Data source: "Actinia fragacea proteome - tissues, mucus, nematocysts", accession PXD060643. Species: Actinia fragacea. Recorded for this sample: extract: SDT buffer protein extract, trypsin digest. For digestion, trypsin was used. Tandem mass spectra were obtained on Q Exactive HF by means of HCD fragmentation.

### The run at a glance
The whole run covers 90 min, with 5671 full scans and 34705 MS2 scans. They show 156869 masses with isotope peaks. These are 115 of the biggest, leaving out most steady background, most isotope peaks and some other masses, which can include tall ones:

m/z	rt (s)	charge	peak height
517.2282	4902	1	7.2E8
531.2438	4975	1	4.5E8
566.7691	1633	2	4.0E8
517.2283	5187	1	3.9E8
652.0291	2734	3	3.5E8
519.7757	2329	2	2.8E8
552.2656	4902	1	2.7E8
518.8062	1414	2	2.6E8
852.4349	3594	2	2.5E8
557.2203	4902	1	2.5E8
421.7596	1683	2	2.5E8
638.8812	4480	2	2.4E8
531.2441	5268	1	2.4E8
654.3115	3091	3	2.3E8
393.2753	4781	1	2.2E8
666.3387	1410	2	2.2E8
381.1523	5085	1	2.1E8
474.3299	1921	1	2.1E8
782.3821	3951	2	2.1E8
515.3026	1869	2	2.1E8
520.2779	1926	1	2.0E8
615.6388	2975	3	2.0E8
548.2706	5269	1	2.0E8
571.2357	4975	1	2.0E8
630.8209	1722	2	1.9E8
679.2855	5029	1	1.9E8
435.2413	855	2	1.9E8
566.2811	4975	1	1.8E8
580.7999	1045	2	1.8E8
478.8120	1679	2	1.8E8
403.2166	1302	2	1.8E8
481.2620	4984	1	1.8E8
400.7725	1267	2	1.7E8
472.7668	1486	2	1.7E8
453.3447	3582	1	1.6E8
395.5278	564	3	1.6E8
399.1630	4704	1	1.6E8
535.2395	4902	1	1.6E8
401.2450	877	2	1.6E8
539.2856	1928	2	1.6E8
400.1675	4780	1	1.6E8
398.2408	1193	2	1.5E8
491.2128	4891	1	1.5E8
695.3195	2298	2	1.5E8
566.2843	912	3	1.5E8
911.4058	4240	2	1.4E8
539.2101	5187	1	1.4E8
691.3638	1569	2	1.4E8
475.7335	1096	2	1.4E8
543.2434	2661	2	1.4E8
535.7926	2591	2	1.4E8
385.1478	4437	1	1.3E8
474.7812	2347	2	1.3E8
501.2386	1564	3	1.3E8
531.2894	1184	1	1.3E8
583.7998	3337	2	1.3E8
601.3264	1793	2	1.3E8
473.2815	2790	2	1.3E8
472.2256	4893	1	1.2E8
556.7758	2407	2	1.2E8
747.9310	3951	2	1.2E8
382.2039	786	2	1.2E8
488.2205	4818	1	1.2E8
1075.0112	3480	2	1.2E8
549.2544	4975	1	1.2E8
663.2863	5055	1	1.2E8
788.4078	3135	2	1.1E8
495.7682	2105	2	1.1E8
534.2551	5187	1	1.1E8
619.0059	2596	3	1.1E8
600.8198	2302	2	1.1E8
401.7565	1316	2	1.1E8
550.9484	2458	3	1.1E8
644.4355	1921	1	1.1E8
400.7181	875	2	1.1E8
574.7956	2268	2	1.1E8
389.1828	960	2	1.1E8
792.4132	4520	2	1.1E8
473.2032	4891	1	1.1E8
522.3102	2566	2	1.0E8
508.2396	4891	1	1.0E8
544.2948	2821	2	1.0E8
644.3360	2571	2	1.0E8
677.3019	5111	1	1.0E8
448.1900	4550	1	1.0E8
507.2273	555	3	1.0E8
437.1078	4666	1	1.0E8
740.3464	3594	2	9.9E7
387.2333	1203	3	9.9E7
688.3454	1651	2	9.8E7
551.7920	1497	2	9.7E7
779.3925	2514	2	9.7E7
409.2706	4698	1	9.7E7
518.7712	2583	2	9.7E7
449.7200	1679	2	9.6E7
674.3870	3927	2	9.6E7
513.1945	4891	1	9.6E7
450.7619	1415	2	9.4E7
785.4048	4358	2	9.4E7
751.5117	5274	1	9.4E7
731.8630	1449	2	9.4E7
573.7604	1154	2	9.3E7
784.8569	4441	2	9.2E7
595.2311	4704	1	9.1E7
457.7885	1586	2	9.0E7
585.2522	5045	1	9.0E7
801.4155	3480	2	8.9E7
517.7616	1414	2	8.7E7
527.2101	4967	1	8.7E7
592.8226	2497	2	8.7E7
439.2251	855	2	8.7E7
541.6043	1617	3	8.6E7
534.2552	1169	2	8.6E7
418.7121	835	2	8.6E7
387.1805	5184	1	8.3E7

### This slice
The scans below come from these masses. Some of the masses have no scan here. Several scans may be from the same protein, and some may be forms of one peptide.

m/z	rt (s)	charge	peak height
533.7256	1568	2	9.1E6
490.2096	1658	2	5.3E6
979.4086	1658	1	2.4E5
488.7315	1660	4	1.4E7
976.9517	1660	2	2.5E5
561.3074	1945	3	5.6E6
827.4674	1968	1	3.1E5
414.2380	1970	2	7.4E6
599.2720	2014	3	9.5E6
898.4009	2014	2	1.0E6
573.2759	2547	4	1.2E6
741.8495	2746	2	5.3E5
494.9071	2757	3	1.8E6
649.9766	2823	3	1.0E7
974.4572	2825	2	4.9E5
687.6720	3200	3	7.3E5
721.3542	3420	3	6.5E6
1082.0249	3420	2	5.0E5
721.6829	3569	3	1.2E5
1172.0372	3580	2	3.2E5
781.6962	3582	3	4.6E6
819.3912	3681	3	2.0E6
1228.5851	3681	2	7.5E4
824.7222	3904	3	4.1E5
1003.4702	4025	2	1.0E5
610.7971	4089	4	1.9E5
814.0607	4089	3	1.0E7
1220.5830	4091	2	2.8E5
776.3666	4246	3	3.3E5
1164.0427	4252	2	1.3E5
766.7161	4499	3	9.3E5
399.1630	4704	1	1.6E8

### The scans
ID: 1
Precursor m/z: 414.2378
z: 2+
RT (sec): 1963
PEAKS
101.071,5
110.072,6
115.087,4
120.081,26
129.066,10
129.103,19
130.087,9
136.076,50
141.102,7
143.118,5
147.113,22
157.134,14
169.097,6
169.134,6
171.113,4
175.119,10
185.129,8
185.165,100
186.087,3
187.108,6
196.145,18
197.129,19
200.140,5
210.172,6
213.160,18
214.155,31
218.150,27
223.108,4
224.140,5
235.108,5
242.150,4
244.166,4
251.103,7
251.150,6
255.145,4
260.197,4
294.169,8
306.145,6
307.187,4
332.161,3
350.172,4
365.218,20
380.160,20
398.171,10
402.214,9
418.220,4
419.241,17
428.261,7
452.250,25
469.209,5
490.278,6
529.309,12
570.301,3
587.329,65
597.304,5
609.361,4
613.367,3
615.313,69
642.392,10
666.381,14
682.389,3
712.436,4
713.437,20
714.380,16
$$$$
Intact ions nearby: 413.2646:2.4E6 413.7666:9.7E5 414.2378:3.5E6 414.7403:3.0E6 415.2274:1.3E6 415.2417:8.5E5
Fragment ions: a2 at 185.165, y5 at 615.313, imm. Y at 136.076, y2 at 218.150, imm. F at 120.081, y4 at 452.250, y1 at 147.113, int. YSF-H2O at 380.160, y3 at 365.218, y1-H2O at 129.103, b2 at 213.160, y6 at 714.380, int. YSF at 398.171, y1-NH3 at 130.087, int. YS at 251.103, int. SFA at 306.145, int. YSFA at 469.209, y2-H2O at 200.140, int. SF at 235.108, y5-H2O at 597.304, int. YS-CO at 223.108, int. VYS at 350.172, int. VYS-H2O at 332.161
Interpretation: LVYSFAK
Confidence: very high, 99%

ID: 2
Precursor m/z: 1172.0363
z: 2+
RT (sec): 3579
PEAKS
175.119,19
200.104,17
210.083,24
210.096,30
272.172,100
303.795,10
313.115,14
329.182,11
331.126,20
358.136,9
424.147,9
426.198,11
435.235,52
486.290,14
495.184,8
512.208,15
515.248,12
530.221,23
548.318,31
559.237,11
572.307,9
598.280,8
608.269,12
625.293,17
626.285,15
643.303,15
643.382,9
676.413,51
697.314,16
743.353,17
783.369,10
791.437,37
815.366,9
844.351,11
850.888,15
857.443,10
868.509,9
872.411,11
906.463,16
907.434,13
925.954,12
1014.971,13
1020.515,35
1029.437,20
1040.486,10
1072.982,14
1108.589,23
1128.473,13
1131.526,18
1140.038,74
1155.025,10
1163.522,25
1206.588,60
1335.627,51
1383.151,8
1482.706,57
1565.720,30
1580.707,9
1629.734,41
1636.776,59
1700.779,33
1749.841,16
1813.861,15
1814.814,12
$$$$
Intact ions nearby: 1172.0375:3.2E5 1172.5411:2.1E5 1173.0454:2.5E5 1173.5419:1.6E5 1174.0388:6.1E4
Fragment ions: y2 at 272.172, precursor-CH4SO++ at 1140.038, y9 at 1206.588, y13-CH4SO at 1636.776, y11 at 1482.706, y3 at 435.235, y5 at 676.413, y10 at 1335.627, y12 at 1629.734, y6 at 791.437, y8 at 1020.515, y13 at 1700.779, y4 at 548.318, precursor-NH3++ at 1163.522, b5 at 530.221, int. DNT at 331.126, y1 at 175.119, b2 at 200.104, b6-H2O at 625.293, b7-NH3 at 697.314, y7 at 906.463, b6-NH3 at 626.285, y13++ at 850.888, b6 at 643.303, y14 at 1813.861, b5-H2O at 512.208, int. DNT-H2O at 313.115, y16++ at 1014.971, y14++ at 907.434, b8-NH3 at 844.351, int. NTL at 329.182, y12-CH4SO++ at 783.369, y12++ at 815.366, int. QDN at 358.136
Interpretation: AQDNTLAM[+15.9949]FEWNDDKLYPR
Confidence: very high, 99%

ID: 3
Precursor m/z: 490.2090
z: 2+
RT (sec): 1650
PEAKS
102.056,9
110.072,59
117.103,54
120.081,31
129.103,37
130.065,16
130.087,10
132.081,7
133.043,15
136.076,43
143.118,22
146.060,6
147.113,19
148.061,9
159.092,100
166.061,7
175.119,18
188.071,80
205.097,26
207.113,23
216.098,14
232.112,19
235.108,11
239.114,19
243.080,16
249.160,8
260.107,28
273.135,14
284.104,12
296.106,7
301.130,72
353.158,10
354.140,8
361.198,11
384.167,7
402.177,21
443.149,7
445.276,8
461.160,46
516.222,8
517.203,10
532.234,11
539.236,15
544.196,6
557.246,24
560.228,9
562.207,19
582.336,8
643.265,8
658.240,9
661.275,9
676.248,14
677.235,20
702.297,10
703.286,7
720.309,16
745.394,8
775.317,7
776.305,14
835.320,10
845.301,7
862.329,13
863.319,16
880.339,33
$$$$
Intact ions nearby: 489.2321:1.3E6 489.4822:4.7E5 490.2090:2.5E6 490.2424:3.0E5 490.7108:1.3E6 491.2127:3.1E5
Fragment ions: imm. W at 159.092, y2-H2O at 301.130, imm. H at 110.072, int. C[+57.0215]YH at 461.160, imm. Y at 136.076, y6 at 880.339, b2 at 260.107, y1 at 205.097, y4 at 557.246, y3-H2O at 402.177, a2 at 232.112, int. C[+57.0215]YHT at 562.207, y5 at 720.309, y6-NH3 at 863.319, y4-H2O at 539.236, imm. C(cam) at 133.043, y6-H2O at 862.329, a4 at 532.234, y5-H2O at 702.297, int. HTN at 353.158, b4 at 560.228, b5 at 661.275, int. YHTN at 516.222, b5-H2O at 643.265, b6 at 775.317, y5-NH3 at 703.286
Interpretation: VC[+57.0215]YHTNW
Confidence: very high, 99%

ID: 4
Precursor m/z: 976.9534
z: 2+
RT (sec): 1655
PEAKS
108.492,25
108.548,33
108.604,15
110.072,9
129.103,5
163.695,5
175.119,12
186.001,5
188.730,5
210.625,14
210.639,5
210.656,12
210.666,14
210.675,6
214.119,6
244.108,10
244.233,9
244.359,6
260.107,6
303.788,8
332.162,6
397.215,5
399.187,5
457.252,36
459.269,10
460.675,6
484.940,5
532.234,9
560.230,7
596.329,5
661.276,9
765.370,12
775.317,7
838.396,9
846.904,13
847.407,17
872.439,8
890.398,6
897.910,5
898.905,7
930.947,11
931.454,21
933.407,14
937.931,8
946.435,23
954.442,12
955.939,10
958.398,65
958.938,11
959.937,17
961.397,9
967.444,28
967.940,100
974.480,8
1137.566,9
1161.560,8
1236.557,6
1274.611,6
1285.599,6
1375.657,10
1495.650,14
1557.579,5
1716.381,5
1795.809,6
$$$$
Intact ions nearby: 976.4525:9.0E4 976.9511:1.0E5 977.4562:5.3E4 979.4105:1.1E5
Fragment ions: precursor-NH3++ at 967.940, y5 at 457.252, precursor-H2O++ at 967.444, y14++ M+1 at 847.407, a7 at 933.407, b11 at 1495.650, y14++ at 846.904, y1 at 175.119, y13++ at 765.370, y12-NH3 at 1375.657, b7 at 961.397, a4 at 532.234, b5 at 661.276, y14-NH3++ at 838.396, imm. H at 110.072, y9-NH3 at 974.480, b6 at 775.317, b4 at 560.230, y11-NH3 at 1274.611, b2 at 260.107, y6-NH3 at 596.329
Interpretation: VC[+57.0215]YHTNWSQYRPGAGR via the M+1 peak
Confidence: very high, 99%

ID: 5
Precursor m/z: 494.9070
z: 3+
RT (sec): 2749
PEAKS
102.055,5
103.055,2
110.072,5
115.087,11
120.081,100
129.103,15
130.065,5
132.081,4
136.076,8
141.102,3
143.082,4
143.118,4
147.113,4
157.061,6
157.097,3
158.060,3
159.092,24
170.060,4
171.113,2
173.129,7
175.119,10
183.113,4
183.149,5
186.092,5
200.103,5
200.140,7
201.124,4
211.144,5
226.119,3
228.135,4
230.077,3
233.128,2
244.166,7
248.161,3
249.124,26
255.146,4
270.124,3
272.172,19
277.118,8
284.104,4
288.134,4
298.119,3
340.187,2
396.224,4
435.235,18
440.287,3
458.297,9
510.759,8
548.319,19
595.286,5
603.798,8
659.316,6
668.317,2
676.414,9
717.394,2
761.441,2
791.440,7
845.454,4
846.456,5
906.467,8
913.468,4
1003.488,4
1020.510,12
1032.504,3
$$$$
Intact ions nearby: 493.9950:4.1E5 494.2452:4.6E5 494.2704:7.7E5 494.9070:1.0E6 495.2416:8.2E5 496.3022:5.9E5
Compared with scan 2, this peptide measures about 860.36 Da lighter. Recurring here: scan 2's y1, y2, y3, y4, y5, y6, y7 and y8.
Fragment ions: imm. F at 120.081, a2 at 249.124, imm. W at 159.092, y4 at 548.319, y2 at 272.172, y3 at 435.235, y8 at 1020.510, y1 at 175.119, y5 at 676.414, y7 at 906.467, y9++ at 603.798, y8++ at 510.759, b2 at 277.118, imm. Y at 136.076, y6 at 791.440, y10-H2O++ at 659.316, imm. E at 102.055, y9-NH3++ at 595.286, y2-NH3 at 255.146, y8-NH3 at 1003.488, y6++ at 396.224, int. ND at 230.077, y10++ at 668.317
Interpretation: FEWNDDKLYPR
Confidence: very high, 99%

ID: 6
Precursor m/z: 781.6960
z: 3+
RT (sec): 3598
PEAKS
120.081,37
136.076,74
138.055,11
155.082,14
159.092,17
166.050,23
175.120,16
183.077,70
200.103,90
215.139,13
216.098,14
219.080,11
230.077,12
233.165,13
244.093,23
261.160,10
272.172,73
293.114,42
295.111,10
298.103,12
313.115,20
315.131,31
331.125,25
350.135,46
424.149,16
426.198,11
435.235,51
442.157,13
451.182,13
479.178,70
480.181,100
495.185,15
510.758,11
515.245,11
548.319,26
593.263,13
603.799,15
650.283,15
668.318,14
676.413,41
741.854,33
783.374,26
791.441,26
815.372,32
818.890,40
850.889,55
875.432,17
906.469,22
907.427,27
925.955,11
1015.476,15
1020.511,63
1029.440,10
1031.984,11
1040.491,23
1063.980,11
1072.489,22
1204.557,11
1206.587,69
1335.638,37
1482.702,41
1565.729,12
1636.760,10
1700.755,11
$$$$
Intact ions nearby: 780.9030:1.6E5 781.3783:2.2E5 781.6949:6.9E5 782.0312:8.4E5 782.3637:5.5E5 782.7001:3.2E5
The same neutral mass as scan 2, in a different charge state and at about the same time. The peaks in common include that scan's y7, y8, y9, y10, y11, y12++, y13++ and y14++.
Fragment ions: b2 at 200.103, imm. Y at 136.076, y2 at 272.172, b2-NH3 at 183.077, y9 at 1206.587, y8 at 1020.511, y13++ at 850.889, y3 at 435.235, y5 at 676.413, y11 at 1482.702, y13-CH4SO++ at 818.890, y10 at 1335.638, imm. F at 120.081, y11++ at 741.854, y12++ at 815.372, b3 at 315.131, y14++ at 907.427, y12-CH4SO++ at 783.374, y6 at 791.441, y4 at 548.319, int. DNT at 331.125, int. QD at 244.093, y17-CH4SO++ at 1040.491, y7 at 906.469, y17++ at 1072.489, int. DNT-H2O at 313.115, imm. W at 159.092, y14-CH4SO++ at 875.432, y1 at 175.120, y9++ at 603.799, y10++ at 668.318, int. NT at 216.098, int. TL at 215.139, b3-NH3 at 298.103, int. DN at 230.077, y12-CH4SO at 1565.729, y8++ at 510.758, int. AM[+15.9949] at 219.080, y17-NH3++ at 1063.980, int. M[+15.9949]F at 295.111
Interpretation: AQDNTLAM[+15.9949]FEWNDDKLYPR
Confidence: very high, 99%

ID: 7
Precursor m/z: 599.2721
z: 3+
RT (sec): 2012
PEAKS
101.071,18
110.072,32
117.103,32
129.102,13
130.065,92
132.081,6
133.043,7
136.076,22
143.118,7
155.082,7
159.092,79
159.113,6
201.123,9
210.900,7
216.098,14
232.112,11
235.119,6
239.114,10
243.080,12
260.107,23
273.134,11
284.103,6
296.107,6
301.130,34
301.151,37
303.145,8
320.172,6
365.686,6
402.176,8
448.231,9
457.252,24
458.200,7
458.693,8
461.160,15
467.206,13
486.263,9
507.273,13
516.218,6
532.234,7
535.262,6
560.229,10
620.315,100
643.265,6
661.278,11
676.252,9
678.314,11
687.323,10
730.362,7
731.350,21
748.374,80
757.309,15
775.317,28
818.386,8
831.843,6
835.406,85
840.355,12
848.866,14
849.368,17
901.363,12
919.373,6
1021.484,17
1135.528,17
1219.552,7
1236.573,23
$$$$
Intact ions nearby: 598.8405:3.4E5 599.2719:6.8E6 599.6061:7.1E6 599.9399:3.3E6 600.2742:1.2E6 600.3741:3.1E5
Compared with scan 3, this peptide measures about 816.39 Da heavier. The peaks in common include that scan's b2, b4, b5 and b6. Moved by the same mass: that scan's y1 to 1021.484 (y9 here).
Fragment ions: y6 at 620.315, y8 at 835.406, y7 at 748.374, imm. W at 159.092, y4 at 301.151, int. YH at 301.130, imm. H at 110.072, b6 at 775.317, y5 at 457.252, b2 at 260.107, y11 at 1236.573, imm. Y at 136.076, y7-NH3 at 731.350, imm. Q at 101.071, y10 at 1135.528, y14++ M+1 at 849.368, y9 at 1021.484, b6-H2O at 757.309, int. C[+57.0215]YH at 461.160, y14++ at 848.866, int. TN at 216.098, y14-NH3++ at 840.355, a2 at 232.112, b5 at 661.278, int. YH-CO at 273.134, y12-H2O++ at 678.314, b4 at 560.229, int. HT at 239.114, y12++ at 687.323, int. QYR at 448.231, int. YHT at 402.176, y8-NH3 at 818.386, int. PG at 155.082, imm. C(cam) at 133.043, y11-NH3 at 1219.552, a4 at 532.234, int. SQYR at 535.262, int. YR at 320.172, b5-H2O at 643.265, int. YHTN at 516.218
Interpretation: VC[+57.0215]YHTNWSQYRPGAG
Confidence: very high, 99%

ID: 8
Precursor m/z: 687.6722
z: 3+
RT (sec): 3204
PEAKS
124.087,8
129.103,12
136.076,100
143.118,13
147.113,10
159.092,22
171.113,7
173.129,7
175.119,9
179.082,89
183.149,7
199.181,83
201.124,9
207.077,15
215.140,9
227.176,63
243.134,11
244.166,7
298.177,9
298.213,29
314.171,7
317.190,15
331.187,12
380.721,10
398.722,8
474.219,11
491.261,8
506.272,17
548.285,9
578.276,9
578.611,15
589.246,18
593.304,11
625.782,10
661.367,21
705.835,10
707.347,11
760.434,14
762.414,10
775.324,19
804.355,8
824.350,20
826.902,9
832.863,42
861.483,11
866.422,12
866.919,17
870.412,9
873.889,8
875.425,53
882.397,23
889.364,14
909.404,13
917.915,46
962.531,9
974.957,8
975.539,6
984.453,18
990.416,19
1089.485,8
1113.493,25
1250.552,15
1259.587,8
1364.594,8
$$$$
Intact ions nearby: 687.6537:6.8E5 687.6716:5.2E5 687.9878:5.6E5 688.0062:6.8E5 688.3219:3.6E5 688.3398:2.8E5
Fragment ions: imm. Y at 136.076, a2 at 199.181, b2 at 227.176, y16++ at 917.915, y14++ at 832.863, b3 at 298.213, y9 at 1113.493, y15++ at 882.397, imm. W at 159.092, y14-NH3++ at 824.350, y8 at 984.453, y4 at 506.272, y10 at 1250.552, int. AV-CO at 143.118, y16-NH3++ at 909.404, y5 at 593.304, y6 at 707.347, y10++ at 625.782, y7 at 870.412, b15++ at 826.902, y1 at 175.119, y13++ at 804.355, y11 at 1364.594, y15-NH3++ at 873.889, int. AV at 171.113
Interpretation: LLAVGGWNHENYNSPFSR
Confidence: very high, 99%

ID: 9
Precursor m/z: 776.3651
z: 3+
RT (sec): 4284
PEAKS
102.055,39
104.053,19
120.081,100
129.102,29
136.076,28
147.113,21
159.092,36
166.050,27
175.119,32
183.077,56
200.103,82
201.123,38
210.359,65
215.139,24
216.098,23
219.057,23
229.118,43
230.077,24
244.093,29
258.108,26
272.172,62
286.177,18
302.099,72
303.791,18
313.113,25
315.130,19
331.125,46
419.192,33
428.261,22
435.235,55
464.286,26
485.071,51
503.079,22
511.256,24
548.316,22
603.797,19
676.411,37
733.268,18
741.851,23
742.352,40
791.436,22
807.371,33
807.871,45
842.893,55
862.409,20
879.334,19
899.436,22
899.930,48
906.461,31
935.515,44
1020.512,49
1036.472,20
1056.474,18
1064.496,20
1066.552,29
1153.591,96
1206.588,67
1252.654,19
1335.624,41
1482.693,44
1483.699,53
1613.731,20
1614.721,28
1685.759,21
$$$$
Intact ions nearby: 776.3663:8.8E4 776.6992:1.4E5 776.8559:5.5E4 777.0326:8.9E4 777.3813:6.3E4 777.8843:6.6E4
Against scan 2, the neutral mass is about 15.98 Da lighter. Shared peaks include that scan's y4, y5, y6, y7, y8, y9, y10 and y11. Shifted by that mass, divided by the ion's charge: scan 2's y12 to 1613.731, y12++ to 807.371, y13++ to 842.893, y14++ to 899.436.
Fragment ions: imm. F at 120.081, b2 at 200.103, y9 at 1206.588, y2 at 272.172, b2-NH3 at 183.077, y13++ at 842.893, y3 at 435.235, y11 M+1 at 1483.699, y8 at 1020.512, int. DNT at 331.125, y12++ M+1 at 807.871, y11 at 1482.693, y10 at 1335.624, y11++ M+1 at 742.352, imm. E at 102.055, y5 at 676.411, imm. W at 159.092, y12++ at 807.371, y1 at 175.119, y7 at 906.461, int. QD at 244.093, y12 M+1 at 1614.721, imm. Y at 136.076, int. DNT-H2O at 313.113, int. TL at 215.139, int. DN at 230.077, int. NT at 216.098, y11++ at 741.851, y6 at 791.436, y4 at 548.316, y14++ at 899.436, y12 at 1613.731, y17++ at 1064.496, b3 at 315.130, imm. M at 104.053, y9++ at 603.797, int. TLA at 286.177
Interpretation: AQDNTLAMFEWNDDKLYPR
Confidence: very high, 99%

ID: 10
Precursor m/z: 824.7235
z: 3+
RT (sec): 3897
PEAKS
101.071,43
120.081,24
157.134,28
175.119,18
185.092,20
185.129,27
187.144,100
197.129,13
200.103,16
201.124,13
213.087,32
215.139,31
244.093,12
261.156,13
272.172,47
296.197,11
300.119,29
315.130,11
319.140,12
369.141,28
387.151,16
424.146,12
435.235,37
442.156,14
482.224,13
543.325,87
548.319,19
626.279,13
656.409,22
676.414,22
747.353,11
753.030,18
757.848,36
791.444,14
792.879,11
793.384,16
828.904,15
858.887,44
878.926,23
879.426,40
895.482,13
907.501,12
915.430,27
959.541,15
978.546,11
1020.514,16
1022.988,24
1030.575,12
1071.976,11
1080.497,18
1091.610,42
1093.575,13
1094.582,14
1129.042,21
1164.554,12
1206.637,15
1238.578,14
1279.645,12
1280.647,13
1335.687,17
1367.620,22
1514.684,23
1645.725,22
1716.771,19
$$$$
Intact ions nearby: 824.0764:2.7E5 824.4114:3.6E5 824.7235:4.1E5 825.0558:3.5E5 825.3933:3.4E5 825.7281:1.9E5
Against scan 9, the neutral mass is about 145.08 Da heavier. The peaks in common include that scan's y1, y2, y3, y4, y5, y6 and y8. Shifted by that mass, divided by the ion's charge: scan 9's y13++ to 915.430 (y14++ here).
Fragment ions: y2 at 272.172, y13++ at 858.887, imm. Q at 101.071, y3 at 435.235, y11++ at 757.848, a2 at 157.134, y14++ at 915.430, b2 at 185.129, imm. F at 120.081, y11 at 1514.684, y10 at 1367.620, y12 at 1645.725, y5 at 676.414, y4 at 548.319, y13 at 1716.771, y1 at 175.119, y17++ at 1080.497, y8 at 1020.514, y9 at 1238.578, y6 at 791.444, b6-NH3 at 626.279, y17-NH3++ at 1071.976, int. AQD at 315.130
Interpretation: IAQDNTLAMFEW[+31.9898]NDDKLYPR
Confidence: high, 90%

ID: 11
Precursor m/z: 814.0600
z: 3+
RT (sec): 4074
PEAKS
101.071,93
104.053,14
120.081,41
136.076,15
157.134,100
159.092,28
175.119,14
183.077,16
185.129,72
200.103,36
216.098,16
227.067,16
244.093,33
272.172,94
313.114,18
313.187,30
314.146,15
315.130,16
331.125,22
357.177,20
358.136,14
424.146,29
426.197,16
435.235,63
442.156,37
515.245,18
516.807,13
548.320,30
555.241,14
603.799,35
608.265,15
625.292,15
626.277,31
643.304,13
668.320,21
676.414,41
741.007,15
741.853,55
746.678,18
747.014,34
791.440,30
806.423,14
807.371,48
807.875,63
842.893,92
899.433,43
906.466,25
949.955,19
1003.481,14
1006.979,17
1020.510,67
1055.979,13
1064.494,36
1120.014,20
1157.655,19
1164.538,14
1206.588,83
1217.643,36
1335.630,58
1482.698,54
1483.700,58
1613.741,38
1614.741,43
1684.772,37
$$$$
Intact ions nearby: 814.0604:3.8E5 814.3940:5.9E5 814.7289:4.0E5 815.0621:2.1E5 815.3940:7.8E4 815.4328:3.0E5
Relative to scan 10, the neutral mass is about 31.99 Da lighter. Recurring here: scan 10's b2, y1, y2, y3, y4, y5, y6 and y8. Moved by the same mass, divided by the ion's charge: that scan's y9 to 1206.588, y10 to 1335.630, y11 to 1482.698, y11++ to 741.853, y12 to 1613.741.
Fragment ions: a2 at 157.134, y2 at 272.172, imm. Q at 101.071, y13++ at 842.893, y9 at 1206.588, b2 at 185.129, y8 at 1020.510, y12++ M+1 at 807.875, y3 at 435.235, y10 at 1335.630, y11 M+1 at 1483.700, y11++ at 741.853, y11 at 1482.698, y12++ at 807.371, y14++ at 899.433, y12 M+1 at 1614.741, imm. F at 120.081, y5 at 676.414, y12 at 1613.741, y13 at 1684.772, int. AQ at 200.103, y17++ at 1064.494, y9++ at 603.799, int. QD at 244.093, b6-NH3 at 626.277, y4 at 548.320, b3 at 313.187, y6 at 791.440, imm. W at 159.092, y7 at 906.466, int. DNT at 331.125, y10++ at 668.320, y18-NH3++ at 1120.014, y15++ at 949.955, int. DNT-H2O at 313.114, y16++ at 1006.979, int. AQD at 315.130, int. NT at 216.098, b6-H2O at 625.292, imm. Y at 136.076, y1 at 175.119, imm. M at 104.053, int. QDN at 358.136, y17-NH3++ at 1055.979, b6 at 643.304
Interpretation: IAQDNTLAMFEWNDDKLYPR
Confidence: very high, 99%

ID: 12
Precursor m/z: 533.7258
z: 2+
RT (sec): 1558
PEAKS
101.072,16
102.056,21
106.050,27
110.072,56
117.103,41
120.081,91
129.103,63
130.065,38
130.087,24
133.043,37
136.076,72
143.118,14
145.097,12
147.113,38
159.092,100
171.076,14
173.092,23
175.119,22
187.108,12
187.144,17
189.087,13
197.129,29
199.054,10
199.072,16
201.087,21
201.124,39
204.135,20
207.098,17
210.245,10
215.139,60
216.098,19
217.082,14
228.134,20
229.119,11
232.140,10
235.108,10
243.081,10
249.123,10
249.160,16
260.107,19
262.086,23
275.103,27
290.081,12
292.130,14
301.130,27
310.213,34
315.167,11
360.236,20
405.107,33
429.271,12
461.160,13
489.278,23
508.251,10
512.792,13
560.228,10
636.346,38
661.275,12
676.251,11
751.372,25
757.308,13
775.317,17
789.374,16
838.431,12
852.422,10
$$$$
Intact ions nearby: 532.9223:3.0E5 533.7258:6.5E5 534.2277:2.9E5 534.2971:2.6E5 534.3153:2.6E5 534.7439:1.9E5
Against scan 3, the neutral mass is about 87.03 Da heavier. The peaks in common include scan 3's b2, b4, b5 and b6. Moved by the same mass: that scan's y1 to 292.130 (y2 here).
Fragment ions: imm. W at 159.092, imm. Y at 136.076, imm. H at 110.072, imm. C(cam) at 133.043, y1 at 106.050, b2 at 260.107, b6 at 775.317, y2 at 292.130, int. C[+57.0215]YH at 461.160, b6-H2O at 757.308, b5 at 661.275, b4 at 560.228
Interpretation: VC[+57.0215]YHTNWS
Confidence: moderate, 70%
Not ruled out: another sequence or form (very low, 30%)

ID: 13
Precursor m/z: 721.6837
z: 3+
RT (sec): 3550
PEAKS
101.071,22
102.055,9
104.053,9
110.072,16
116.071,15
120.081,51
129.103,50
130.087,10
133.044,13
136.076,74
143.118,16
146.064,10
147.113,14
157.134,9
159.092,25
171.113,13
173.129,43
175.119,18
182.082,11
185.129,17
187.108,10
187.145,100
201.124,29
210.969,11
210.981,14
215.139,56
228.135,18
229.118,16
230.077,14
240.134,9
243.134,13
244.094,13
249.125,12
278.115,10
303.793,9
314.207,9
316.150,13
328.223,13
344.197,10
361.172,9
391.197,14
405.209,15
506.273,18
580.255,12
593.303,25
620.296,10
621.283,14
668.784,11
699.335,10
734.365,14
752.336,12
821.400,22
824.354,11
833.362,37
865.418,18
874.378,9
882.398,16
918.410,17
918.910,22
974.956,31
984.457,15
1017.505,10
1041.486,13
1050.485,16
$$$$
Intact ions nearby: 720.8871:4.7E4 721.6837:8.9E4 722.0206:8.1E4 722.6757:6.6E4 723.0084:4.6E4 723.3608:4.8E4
Relative to scan 8, this peptide measures about 102.03 Da heavier. Recurring here: that scan's y1, y4, y5 and y8.
Fragment ions: a2 at 187.145, imm. Y at 136.076, b2 at 215.139, imm. F at 120.081, y14++ at 833.362, y17++ at 974.956, y5 at 593.303, imm. W at 159.092, y16++ M+1 at 918.910, y4 at 506.273, y1 at 175.119, int. AVG at 228.135, y16++ at 918.410, int. LA at 185.129, int. AV-CO at 143.118, imm. H at 110.072, y8 at 984.457, b3 at 328.223, int. EN at 244.094, int. AV at 171.113, y14-H2O++ at 824.354, int. NY at 278.115, y15-NH3++ at 874.378, int. LA-CO at 157.134, imm. E at 102.055
Interpretation: TLLAVGGWN[+0.9840]HENYNSPFSR
Confidence: moderate, 75%
Not ruled out: another sequence or form (very low, 25%)

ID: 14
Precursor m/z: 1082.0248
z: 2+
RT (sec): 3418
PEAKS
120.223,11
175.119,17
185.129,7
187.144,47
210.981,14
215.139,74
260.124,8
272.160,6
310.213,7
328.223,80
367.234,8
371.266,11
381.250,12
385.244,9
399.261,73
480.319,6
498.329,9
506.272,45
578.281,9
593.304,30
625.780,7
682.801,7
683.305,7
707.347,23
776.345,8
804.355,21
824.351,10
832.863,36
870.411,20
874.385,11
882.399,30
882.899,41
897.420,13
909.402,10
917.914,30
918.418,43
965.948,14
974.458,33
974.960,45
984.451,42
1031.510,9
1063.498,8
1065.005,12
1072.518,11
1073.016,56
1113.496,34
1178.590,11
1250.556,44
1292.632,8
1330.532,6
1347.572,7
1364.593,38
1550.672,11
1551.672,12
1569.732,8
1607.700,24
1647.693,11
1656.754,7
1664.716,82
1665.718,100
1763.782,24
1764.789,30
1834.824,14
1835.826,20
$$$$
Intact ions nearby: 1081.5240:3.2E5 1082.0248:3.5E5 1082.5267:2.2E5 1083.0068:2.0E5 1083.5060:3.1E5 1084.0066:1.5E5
Fragment ions: y14 M+1 at 1665.718, y14 at 1664.716, b3 at 328.223, b2 at 215.139, b4 at 399.261, precursor-NH3++ at 1073.016, a2 at 187.144, y17++ M+1 at 974.960, y4 at 506.272, y10 at 1250.556, y16++ M+1 at 918.418, y8 at 984.451, y15++ M+1 at 882.899, y11 at 1364.593, y14++ at 832.863, y9 at 1113.496, y17++ at 974.458, y5 at 593.304, y16++ at 917.914, y15++ at 882.399, y15 M+1 at 1764.789, y13 at 1607.700, y15 at 1763.782, y6 at 707.347, y13++ at 804.355, y16 M+1 at 1835.826, y7 at 870.411, y1 at 175.119, y16 at 1834.824, y17-NH3++ at 965.948, y12 M+1 at 1551.672, b4-H2O at 381.250, b11 at 1178.590, y12 at 1550.672, a4 at 371.266, precursor-H2O++ at 1072.518, y14-NH3 at 1647.693, y16-NH3++ at 909.402, y14-NH3++ at 824.351, b5 at 498.329, b12 at 1292.632, b14 at 1569.732, y10++ at 625.780, y11-NH3 at 1347.572, y11++ M+1 at 683.305, int. LA at 185.129, b3-H2O at 310.213, y11++ at 682.801, b5-H2O at 480.319
Interpretation: TLLAVGGWNHENYNSPFSR via the M+1 peak
Confidence: very high, 99%

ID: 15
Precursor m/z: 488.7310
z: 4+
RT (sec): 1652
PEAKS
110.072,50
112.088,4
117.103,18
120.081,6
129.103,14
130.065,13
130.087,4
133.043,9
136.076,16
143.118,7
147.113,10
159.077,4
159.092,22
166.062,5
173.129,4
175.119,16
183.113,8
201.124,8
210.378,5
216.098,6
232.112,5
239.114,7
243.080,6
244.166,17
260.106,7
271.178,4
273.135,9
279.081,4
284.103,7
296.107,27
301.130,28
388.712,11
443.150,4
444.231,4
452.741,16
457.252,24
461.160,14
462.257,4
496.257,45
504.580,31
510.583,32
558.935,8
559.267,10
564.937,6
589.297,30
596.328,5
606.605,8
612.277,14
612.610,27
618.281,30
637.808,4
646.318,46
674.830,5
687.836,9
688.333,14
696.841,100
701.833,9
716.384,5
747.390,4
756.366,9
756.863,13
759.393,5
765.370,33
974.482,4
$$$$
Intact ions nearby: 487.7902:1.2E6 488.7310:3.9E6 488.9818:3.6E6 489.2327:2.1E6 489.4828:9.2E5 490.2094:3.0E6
Against scan 7, this peptide measures about 156.10 Da heavier. Shared peaks include scan 7's b2. Moved by the same mass, divided by the ion's charge: that scan's y4 to 457.252 (y5 here), y12++ to 765.370 (y13++ here).
Fragment ions: y12++ at 696.841, imm. H at 110.072, y11++ at 646.318, y9++ at 496.257, y13++ at 765.370, y13+++ at 510.583, y15+++ at 618.281, y10++ at 589.297, int. YH at 301.130, y5 at 457.252, imm. W at 159.092, y1 at 175.119, imm. Y at 136.076, y8++ at 452.741, y12-NH3++ at 688.333, int. C[+57.0215]YH at 461.160, y13-NH3++ at 756.863, y7++ at 388.712, y12-H2O++ at 687.836, int. YH-CO at 273.135, imm. C(cam) at 133.043, y13-H2O++ at 756.366, int. HT at 239.114, b2 at 260.106, y14+++ at 564.937, int. TN at 216.098, y7-NH3 at 759.393, a2 at 232.112, y6-NH3 at 596.328, y9-NH3 at 974.482, imm. R-NH3 at 112.088, y11-NH3++ at 637.808, y8-NH3++ at 444.231
Interpretation: VC[+57.0215]YHTNWSQYRPGAGR
Confidence: very high, 99%

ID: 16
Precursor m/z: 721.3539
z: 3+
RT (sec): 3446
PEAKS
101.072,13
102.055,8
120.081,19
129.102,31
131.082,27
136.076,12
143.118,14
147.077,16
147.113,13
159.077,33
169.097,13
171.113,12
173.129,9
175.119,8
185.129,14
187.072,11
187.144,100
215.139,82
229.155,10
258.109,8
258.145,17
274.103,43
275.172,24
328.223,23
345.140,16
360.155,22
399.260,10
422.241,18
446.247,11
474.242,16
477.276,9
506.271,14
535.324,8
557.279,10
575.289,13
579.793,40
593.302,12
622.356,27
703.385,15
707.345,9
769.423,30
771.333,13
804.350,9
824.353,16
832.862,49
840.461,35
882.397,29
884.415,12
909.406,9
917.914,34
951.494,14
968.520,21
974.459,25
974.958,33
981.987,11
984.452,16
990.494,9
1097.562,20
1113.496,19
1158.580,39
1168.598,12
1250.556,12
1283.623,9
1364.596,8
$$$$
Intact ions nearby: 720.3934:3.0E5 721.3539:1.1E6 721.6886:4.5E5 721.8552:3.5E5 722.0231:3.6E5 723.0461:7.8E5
Compared with scan 8, the neutral mass is about 101.05 Da heavier. The peaks in common include scan 8's y8, y9, y10, y11, y13++, y14++, y15++ and y16++. Moved by the same mass: scan 8's b2 to 328.223 (b3 here), b3 to 399.260 (b4 here).
Fragment ions: a2 at 187.144, b2 at 215.139, y14++ at 832.862, y16++ at 917.914, y17++ M+1 at 974.958, y15++ at 882.397, y17++ at 974.459, b3 at 328.223, y9 at 1113.496, imm. F at 120.081, y14-NH3++ at 824.353, y8 at 984.452, int. AV-CO at 143.118, int. LA at 185.129, y4 at 506.271, y5-H2O at 575.289, imm. Y at 136.076, y10 at 1250.556, int. AV at 171.113, y5 at 593.302, b4 at 399.260, y6 at 707.345, y13++ at 804.350, y16-NH3++ at 909.406, imm. E at 102.055, y1 at 175.119, y11 at 1364.596
Interpretation: TLLAVGGWNHENYNSPFSR
Confidence: very high, 99%

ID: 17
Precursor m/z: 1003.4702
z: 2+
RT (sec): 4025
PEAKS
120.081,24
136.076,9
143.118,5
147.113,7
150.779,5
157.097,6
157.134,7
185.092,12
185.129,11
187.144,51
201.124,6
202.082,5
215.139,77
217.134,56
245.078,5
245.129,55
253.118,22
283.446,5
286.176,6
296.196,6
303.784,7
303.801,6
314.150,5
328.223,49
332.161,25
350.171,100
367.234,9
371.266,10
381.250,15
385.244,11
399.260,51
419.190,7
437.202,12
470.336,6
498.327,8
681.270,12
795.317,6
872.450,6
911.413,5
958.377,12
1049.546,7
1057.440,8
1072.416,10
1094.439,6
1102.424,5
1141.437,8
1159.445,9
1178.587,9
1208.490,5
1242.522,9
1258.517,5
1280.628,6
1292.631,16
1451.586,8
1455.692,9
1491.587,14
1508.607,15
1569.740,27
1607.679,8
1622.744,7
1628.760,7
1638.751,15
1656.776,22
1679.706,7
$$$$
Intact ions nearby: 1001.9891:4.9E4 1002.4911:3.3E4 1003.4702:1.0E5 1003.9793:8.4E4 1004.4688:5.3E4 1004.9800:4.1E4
Relative to scan 16, the neutral mass is about 156.11 Da lighter. The peaks in common include that scan's b2, b3 and b4. Shifted by that mass: that scan's y10 to 1094.439 (y9 here), y11 to 1208.490 (y10 here).
Fragment ions: y3 at 350.171, b2 at 215.139, int. PF-CO at 217.134, int. PF at 245.129, b4 at 399.260, a2 at 187.144, b3 at 328.223, b14 at 1569.740, y3-H2O at 332.161, imm. F at 120.081, b15 at 1656.776, y2 at 253.118, b12 at 1292.631, y13 at 1508.607, b15-H2O at 1638.751, b4-H2O at 381.250, y13-NH3 at 1491.587, int. SP at 185.092, y4 at 437.202, int. LA at 185.129, a4 at 371.266, b11 at 1178.587, imm. Y at 136.076, b13 at 1455.692, y14 at 1607.679, y12 at 1451.586, b5 at 498.327, b10 at 1049.546, int. LA-CO at 157.134, y4-H2O at 419.190, int. VG at 157.097, y9 at 1094.439, y10 at 1208.490, int. NS at 202.082
Interpretation: TLLAVGGWNHENYNSPFS
Confidence: very high, 99%

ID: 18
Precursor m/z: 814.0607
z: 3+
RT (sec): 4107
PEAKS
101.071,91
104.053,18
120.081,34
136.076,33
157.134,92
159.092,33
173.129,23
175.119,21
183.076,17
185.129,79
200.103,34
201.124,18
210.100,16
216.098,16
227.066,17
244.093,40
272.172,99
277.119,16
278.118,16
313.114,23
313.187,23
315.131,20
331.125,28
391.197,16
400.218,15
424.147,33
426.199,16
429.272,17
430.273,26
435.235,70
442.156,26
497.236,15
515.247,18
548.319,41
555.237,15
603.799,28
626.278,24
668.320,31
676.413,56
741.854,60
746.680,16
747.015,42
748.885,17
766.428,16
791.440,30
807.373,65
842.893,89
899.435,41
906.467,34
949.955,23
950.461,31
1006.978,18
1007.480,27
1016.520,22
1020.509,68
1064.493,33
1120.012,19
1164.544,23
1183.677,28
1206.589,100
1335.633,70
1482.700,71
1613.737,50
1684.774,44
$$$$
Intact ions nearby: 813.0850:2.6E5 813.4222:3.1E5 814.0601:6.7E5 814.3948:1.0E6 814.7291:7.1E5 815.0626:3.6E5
The same precursor as scan 11. Shared peaks include that scan's y12, y12++, y13, y13++, y14++, y15++, y16++ and y17++.
Fragment ions: y9 at 1206.589, y2 at 272.172, a2 at 157.134, imm. Q at 101.071, y13++ at 842.893, b2 at 185.129, y11 at 1482.700, y3 at 435.235, y10 at 1335.633, y8 at 1020.509, y12++ at 807.373, y11++ at 741.854, y5 at 676.413, y12 at 1613.737, y13 at 1684.774, y4 at 548.319, y14++ at 899.435, int. QD at 244.093, imm. F at 120.081, int. AQ at 200.103, y7 at 906.467, imm. Y at 136.076, y17++ at 1064.493, imm. W at 159.092, y15++ M+1 at 950.461, y10++ at 668.320, y6 at 791.440, y9++ at 603.799, int. DNT at 331.125, y16++ M+1 at 1007.480, b6-NH3 at 626.278, int. DNT-H2O at 313.114, y15++ at 949.955, b3 at 313.187, y1 at 175.119, int. AQD at 315.131, y18-NH3++ at 1120.012, imm. M at 104.053, y16++ at 1006.978, int. FE at 277.119, int. NT at 216.098, int. NTLA at 400.218
Interpretation: IAQDNTLAMFEWNDDKLYPR
Confidence: very high, 99%

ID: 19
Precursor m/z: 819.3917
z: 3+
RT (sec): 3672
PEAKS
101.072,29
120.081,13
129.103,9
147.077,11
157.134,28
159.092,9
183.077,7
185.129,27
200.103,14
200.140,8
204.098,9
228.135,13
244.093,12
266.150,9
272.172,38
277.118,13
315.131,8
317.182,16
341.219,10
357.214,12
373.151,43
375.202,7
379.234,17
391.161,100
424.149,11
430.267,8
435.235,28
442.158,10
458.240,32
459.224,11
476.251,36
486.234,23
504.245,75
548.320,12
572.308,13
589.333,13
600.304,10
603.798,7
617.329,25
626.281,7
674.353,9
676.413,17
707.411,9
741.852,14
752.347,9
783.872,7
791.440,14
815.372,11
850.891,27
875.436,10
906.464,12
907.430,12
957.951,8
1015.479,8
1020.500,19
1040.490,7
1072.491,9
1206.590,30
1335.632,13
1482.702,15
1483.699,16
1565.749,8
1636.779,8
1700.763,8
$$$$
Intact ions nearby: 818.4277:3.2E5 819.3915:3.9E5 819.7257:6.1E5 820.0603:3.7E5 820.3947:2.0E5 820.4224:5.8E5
Compared with scan 18, the neutral mass is about 15.99 Da heavier. The peaks in common include that scan's y6, y7, y8, y9, y9++, y10, y11 and y11++. Shifted by that mass, divided by the ion's charge: scan 18's y12++ to 815.372, y13 to 1700.763, y13++ to 850.891, y14++ to 907.430, y15++ to 957.951.
Fragment ions: y2 at 272.172, y9 at 1206.590, imm. Q at 101.072, y3 at 435.235, a2 at 157.134, b2 at 185.129, y13++ at 850.891, y8 at 1020.500, y5 at 676.413, y11 M+1 at 1483.699, y11 at 1482.702, y6 at 791.440, y11++ at 741.852, y10 at 1335.632, imm. F at 120.081, y4 at 548.320, y14++ at 907.430, int. DKL at 357.214, y7 at 906.464, y12++ at 815.372, y14-CH4SO++ at 875.436, imm. W at 159.092, y17++ at 1072.491, y4-NH3++ at 266.150, y15++ at 957.951, y13 at 1700.763, int. AQD at 315.131, y13-CH4SO at 1636.779, y9++ at 603.798, y17-CH4SO++ at 1040.490, b6-NH3 at 626.281
Interpretation: IAQDNTLAM[+15.9949]FEWNDDKLYPR
Confidence: very high, 99%

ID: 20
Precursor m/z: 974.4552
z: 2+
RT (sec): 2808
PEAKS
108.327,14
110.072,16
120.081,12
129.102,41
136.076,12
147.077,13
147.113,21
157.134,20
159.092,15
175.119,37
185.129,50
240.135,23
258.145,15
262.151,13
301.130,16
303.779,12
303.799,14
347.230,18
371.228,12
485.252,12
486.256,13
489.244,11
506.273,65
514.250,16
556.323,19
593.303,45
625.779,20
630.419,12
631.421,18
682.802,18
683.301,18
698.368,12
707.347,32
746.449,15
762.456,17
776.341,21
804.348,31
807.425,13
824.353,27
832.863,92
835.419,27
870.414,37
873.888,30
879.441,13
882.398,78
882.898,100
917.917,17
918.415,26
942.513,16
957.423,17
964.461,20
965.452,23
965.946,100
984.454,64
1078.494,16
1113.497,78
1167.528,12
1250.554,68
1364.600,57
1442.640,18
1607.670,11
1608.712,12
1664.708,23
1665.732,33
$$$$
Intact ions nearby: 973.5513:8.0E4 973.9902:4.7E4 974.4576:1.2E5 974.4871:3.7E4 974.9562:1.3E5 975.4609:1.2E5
Against scan 8, the neutral mass is about 113.10 Da lighter. Shared peaks include that scan's y9, y10, y10++, y11, y13++, y14++, y15++ and y16++.
Fragment ions: precursor-NH3++ at 965.946, y15++ M+1 at 882.898, y14++ at 832.863, y15++ at 882.398, y9 at 1113.497, y10 at 1250.554, y4 at 506.273, y8 at 984.454, y11 at 1364.600, b2 at 185.129, y5 at 593.303, y7 at 870.414, y1 at 175.119, y6 at 707.347, y13++ at 804.348, y15-NH3++ at 873.888, b8 at 835.419, y14-NH3++ at 824.353, y16++ M+1 at 918.415, precursor-H2O++ at 965.452, y14 at 1664.708, y10++ at 625.779, a2 at 157.134, b9 at 964.461, y11++ M+1 at 683.301, y11++ at 682.802, b13 at 1442.640, y16++ at 917.917, imm. H at 110.072, b10 at 1078.494, int. WN at 301.130, imm. W at 159.092, y2 at 262.151, a8 at 807.425, imm. Y at 136.076, b7 at 698.368, imm. F at 120.081, y4-NH3 at 489.244
Interpretation: LAVGGWNHENYNSPFSR
Confidence: very high, 99%

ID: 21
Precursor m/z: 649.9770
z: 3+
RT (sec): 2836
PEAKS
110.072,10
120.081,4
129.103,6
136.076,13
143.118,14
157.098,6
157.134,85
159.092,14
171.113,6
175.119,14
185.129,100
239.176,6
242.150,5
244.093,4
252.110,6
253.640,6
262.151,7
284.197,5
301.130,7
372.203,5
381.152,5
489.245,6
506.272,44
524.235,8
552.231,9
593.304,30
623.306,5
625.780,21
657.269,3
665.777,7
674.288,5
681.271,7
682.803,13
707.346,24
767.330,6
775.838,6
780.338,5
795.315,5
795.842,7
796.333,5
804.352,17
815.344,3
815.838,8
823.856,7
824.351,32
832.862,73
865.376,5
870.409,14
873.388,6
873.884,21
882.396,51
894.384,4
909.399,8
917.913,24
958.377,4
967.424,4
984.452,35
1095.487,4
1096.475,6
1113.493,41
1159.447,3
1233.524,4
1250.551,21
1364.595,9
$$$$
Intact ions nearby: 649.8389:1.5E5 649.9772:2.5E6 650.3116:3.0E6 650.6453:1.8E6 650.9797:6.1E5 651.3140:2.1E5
Same neutral mass as scan 20, at another charge and at about the same time. Shared peaks include scan 20's y10, y10++, y11, y11++, y13++, y14++, y15++ and y16++.
Fragment ions: b2 at 185.129, a2 at 157.134, y14++ at 832.862, y15++ at 882.396, y4 at 506.272, y9 at 1113.493, y8 at 984.452, y14-NH3++ at 824.351, y5 at 593.304, y6 at 707.346, y16++ at 917.913, y10 at 1250.551, y15-NH3++ at 873.884, y10++ at 625.780, y13++ at 804.352, imm. W at 159.092, y1 at 175.119, y7 at 870.409, int. AV-CO at 143.118, imm. Y at 136.076, y11++ at 682.803, imm. H at 110.072, y11 at 1364.595, y16-NH3++ at 909.399, y13-NH3++ at 795.842, int. WN at 301.130, y14-H2O++ at 823.856, y2 at 262.151, int. VG at 157.098, int. VG-CO at 129.103, int. AV at 171.113, y9-NH3 at 1096.475, y12-NH3++ at 767.330, y15-H2O++ at 873.388, int. NH at 252.110, y4-NH3 at 489.245, y4++ at 253.640, y12++ at 775.838, y11-NH3++ at 674.288, b3 at 284.197, int. NHE at 381.152, int. EN at 244.093, imm. F at 120.081, y8-NH3 at 967.424, y10-NH3 at 1233.524, y9-H2O at 1095.487
Interpretation: LAVGGWNHENYNSPFSR
Confidence: very high, 99%

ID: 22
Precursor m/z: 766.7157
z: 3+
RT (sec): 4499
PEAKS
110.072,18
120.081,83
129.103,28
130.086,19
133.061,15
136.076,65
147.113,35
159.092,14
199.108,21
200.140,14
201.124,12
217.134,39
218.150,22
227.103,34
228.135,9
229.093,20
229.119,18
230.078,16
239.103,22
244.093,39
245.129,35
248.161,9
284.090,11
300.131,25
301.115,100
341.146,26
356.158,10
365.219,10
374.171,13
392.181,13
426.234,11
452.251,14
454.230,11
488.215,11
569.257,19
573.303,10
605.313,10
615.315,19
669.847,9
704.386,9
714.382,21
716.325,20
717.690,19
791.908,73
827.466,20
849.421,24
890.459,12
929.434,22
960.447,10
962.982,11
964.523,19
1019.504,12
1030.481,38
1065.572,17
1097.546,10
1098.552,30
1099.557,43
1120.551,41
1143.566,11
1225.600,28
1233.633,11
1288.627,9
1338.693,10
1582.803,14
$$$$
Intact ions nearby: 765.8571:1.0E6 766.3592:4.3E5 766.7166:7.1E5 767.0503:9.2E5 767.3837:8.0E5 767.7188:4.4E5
Compared with scan 1, the neutral mass is about 1470.66 Da heavier. Recurring here: that scan's y1, y2, y3, y4, y5 and y6.
Fragment ions: imm. F at 120.081, y13++ at 791.908, imm. Y at 136.076, int. EN at 244.093, a2 at 217.134, b2 at 245.129, y1 at 147.113, int. PE at 227.103, y1-H2O at 129.103, y10 at 1225.600, int. PEN at 341.146, y14++ at 849.421, y2 at 218.150, int. PE-CO at 199.108, y6 at 714.382, y7 at 827.466, b6 at 716.325, y8 at 964.523, y5 at 615.315, y18+++ at 717.690, int. PENID at 569.257, y1-NH3 at 130.086, imm. H at 110.072, int. ID at 229.119, y9 at 1065.572, y4 at 452.251, y13 at 1582.803, y2-H2O at 200.140, b3 at 374.171, y2-NH3 at 201.124, int. PENI at 454.230, y16++ at 962.982, b4 at 488.215, y11 at 1338.693, y3 at 365.219, b8 at 960.447, b3-H2O at 356.158, y11++ at 669.847, int. NI at 228.135
Interpretation: FPENIDPFLC[+57.0215]THLVYSFAK
Confidence: very high, 99%

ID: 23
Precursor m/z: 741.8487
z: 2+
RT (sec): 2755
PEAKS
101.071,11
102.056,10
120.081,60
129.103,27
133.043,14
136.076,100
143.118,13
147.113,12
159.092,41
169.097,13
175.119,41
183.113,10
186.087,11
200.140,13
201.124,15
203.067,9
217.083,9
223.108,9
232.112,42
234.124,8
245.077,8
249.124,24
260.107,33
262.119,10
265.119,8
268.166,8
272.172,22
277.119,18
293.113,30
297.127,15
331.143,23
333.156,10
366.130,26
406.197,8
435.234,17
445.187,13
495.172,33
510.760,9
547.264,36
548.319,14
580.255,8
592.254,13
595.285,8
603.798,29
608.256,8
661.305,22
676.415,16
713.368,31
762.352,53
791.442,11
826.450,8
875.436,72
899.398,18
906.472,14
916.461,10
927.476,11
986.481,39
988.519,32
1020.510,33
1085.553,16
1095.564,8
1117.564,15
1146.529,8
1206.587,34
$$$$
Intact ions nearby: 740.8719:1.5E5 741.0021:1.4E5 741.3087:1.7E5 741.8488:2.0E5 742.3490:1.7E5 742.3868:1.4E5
Same neutral mass as scan 5, at another charge and at about the same time. Recurring here: scan 5's y3, y4, y5, y6, y7, y8, y8++ and y9++.
Fragment ions: imm. Y at 136.076, imm. F at 120.081, y1 at 175.119, imm. W at 159.092, y9 at 1206.587, y8 at 1020.510, y9++ at 603.798, a2 at 249.124, y2 at 272.172, b2 at 277.119, y3 at 435.234, y5 at 676.415, y4 at 548.319, y7 at 906.472, b3-H2O at 445.187, y6 at 791.442, imm. E at 102.056, y8++ at 510.760, y9-NH3++ at 595.285
Interpretation: FEWNDDKLYPR
Confidence: high, 90%

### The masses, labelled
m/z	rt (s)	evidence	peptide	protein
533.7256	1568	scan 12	VC[+57.0215]YHTNWS (uncertain)	Acidic mammalian chitinase-like (A0A6P8J1N3), if the peptide is right
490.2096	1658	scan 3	VC[+57.0215]YHTNW	Acidic mammalian chitinase-like (A0A6P8J1N3)
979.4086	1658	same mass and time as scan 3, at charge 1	VC[+57.0215]YHTNW	Acidic mammalian chitinase-like (A0A6P8J1N3)
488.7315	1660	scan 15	VC[+57.0215]YHTNWSQYRPGAGR	Acidic mammalian chitinase-like (A0A6P8J1N3)
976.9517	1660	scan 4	VC[+57.0215]YHTNWSQYRPGAGR via the M+1 peak	Acidic mammalian chitinase-like (A0A6P8J1N3)
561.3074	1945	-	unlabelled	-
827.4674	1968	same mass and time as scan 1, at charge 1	LVYSFAK	Acidic mammalian chitinase-like (A0A6P8J1N3)
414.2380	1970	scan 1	LVYSFAK	Acidic mammalian chitinase-like (A0A6P8J1N3)
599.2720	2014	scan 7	VC[+57.0215]YHTNWSQYRPGAG	Acidic mammalian chitinase-like (A0A6P8J1N3)
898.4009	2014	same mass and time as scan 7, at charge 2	VC[+57.0215]YHTNWSQYRPGAG	Acidic mammalian chitinase-like (A0A6P8J1N3)
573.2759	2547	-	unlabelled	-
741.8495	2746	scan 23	FEWNDDKLYPR	Acidic mammalian chitinase-like (A0A6P8J1N3)
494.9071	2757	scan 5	FEWNDDKLYPR	Acidic mammalian chitinase-like (A0A6P8J1N3)
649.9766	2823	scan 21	LAVGGWNHENYNSPFSR	Acidic mammalian chitinase-like (A0A6P8J1N3)
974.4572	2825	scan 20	LAVGGWNHENYNSPFSR	Acidic mammalian chitinase-like (A0A6P8J1N3)
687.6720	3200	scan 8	LLAVGGWNHENYNSPFSR	Acidic mammalian chitinase-like (A0A6P8J1N3)
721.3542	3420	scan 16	TLLAVGGWNHENYNSPFSR	Acidic mammalian chitinase-like (A0A6P8J1N3)
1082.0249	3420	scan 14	TLLAVGGWNHENYNSPFSR via the M+1 peak	Acidic mammalian chitinase-like (A0A6P8J1N3)
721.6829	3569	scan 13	TLLAVGGWN[+0.9840]HENYNSPFSR (uncertain)	Acidic mammalian chitinase-like (A0A6P8J1N3), if the peptide is right
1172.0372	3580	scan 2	AQDNTLAM[+15.9949]FEWNDDKLYPR	Acidic mammalian chitinase-like (A0A6P8J1N3)
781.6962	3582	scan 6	AQDNTLAM[+15.9949]FEWNDDKLYPR	Acidic mammalian chitinase-like (A0A6P8J1N3)
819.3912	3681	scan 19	IAQDNTLAM[+15.9949]FEWNDDKLYPR	Acidic mammalian chitinase-like (A0A6P8J1N3)
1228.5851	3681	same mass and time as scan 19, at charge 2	IAQDNTLAM[+15.9949]FEWNDDKLYPR	Acidic mammalian chitinase-like (A0A6P8J1N3)
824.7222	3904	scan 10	IAQDNTLAMFEW[+31.9898]NDDKLYPR	Acidic mammalian chitinase-like (A0A6P8J1N3)
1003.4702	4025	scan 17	TLLAVGGWNHENYNSPFS	Acidic mammalian chitinase-like (A0A6P8J1N3)
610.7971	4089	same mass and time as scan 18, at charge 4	IAQDNTLAMFEWNDDKLYPR	Acidic mammalian chitinase-like (A0A6P8J1N3)
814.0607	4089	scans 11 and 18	IAQDNTLAMFEWNDDKLYPR	Acidic mammalian chitinase-like (A0A6P8J1N3)
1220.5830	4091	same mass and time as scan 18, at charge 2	IAQDNTLAMFEWNDDKLYPR	Acidic mammalian chitinase-like (A0A6P8J1N3)
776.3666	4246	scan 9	AQDNTLAMFEWNDDKLYPR	Acidic mammalian chitinase-like (A0A6P8J1N3)
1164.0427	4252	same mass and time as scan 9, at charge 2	AQDNTLAMFEWNDDKLYPR	Acidic mammalian chitinase-like (A0A6P8J1N3)
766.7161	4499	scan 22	FPENIDPFLC[+57.0215]THLVYSFAK	Acidic mammalian chitinase-like (A0A6P8J1N3)
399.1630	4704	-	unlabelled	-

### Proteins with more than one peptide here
- Scans 1, 2, 3, 4, 5, 6, 7, 8, 9, 10, 11, 14, 15, 16, 17, 18, 19, 20, 21, 22 and 23: 12 peptides of Acidic mammalian chitinase-like (LOC116307680, A0A6P8J1N3, Actinia tenebrosa). These scans cover residues 22-37, 39-77 and 90-108 of its 453 residues. Scans 12 and 13 may belong here too.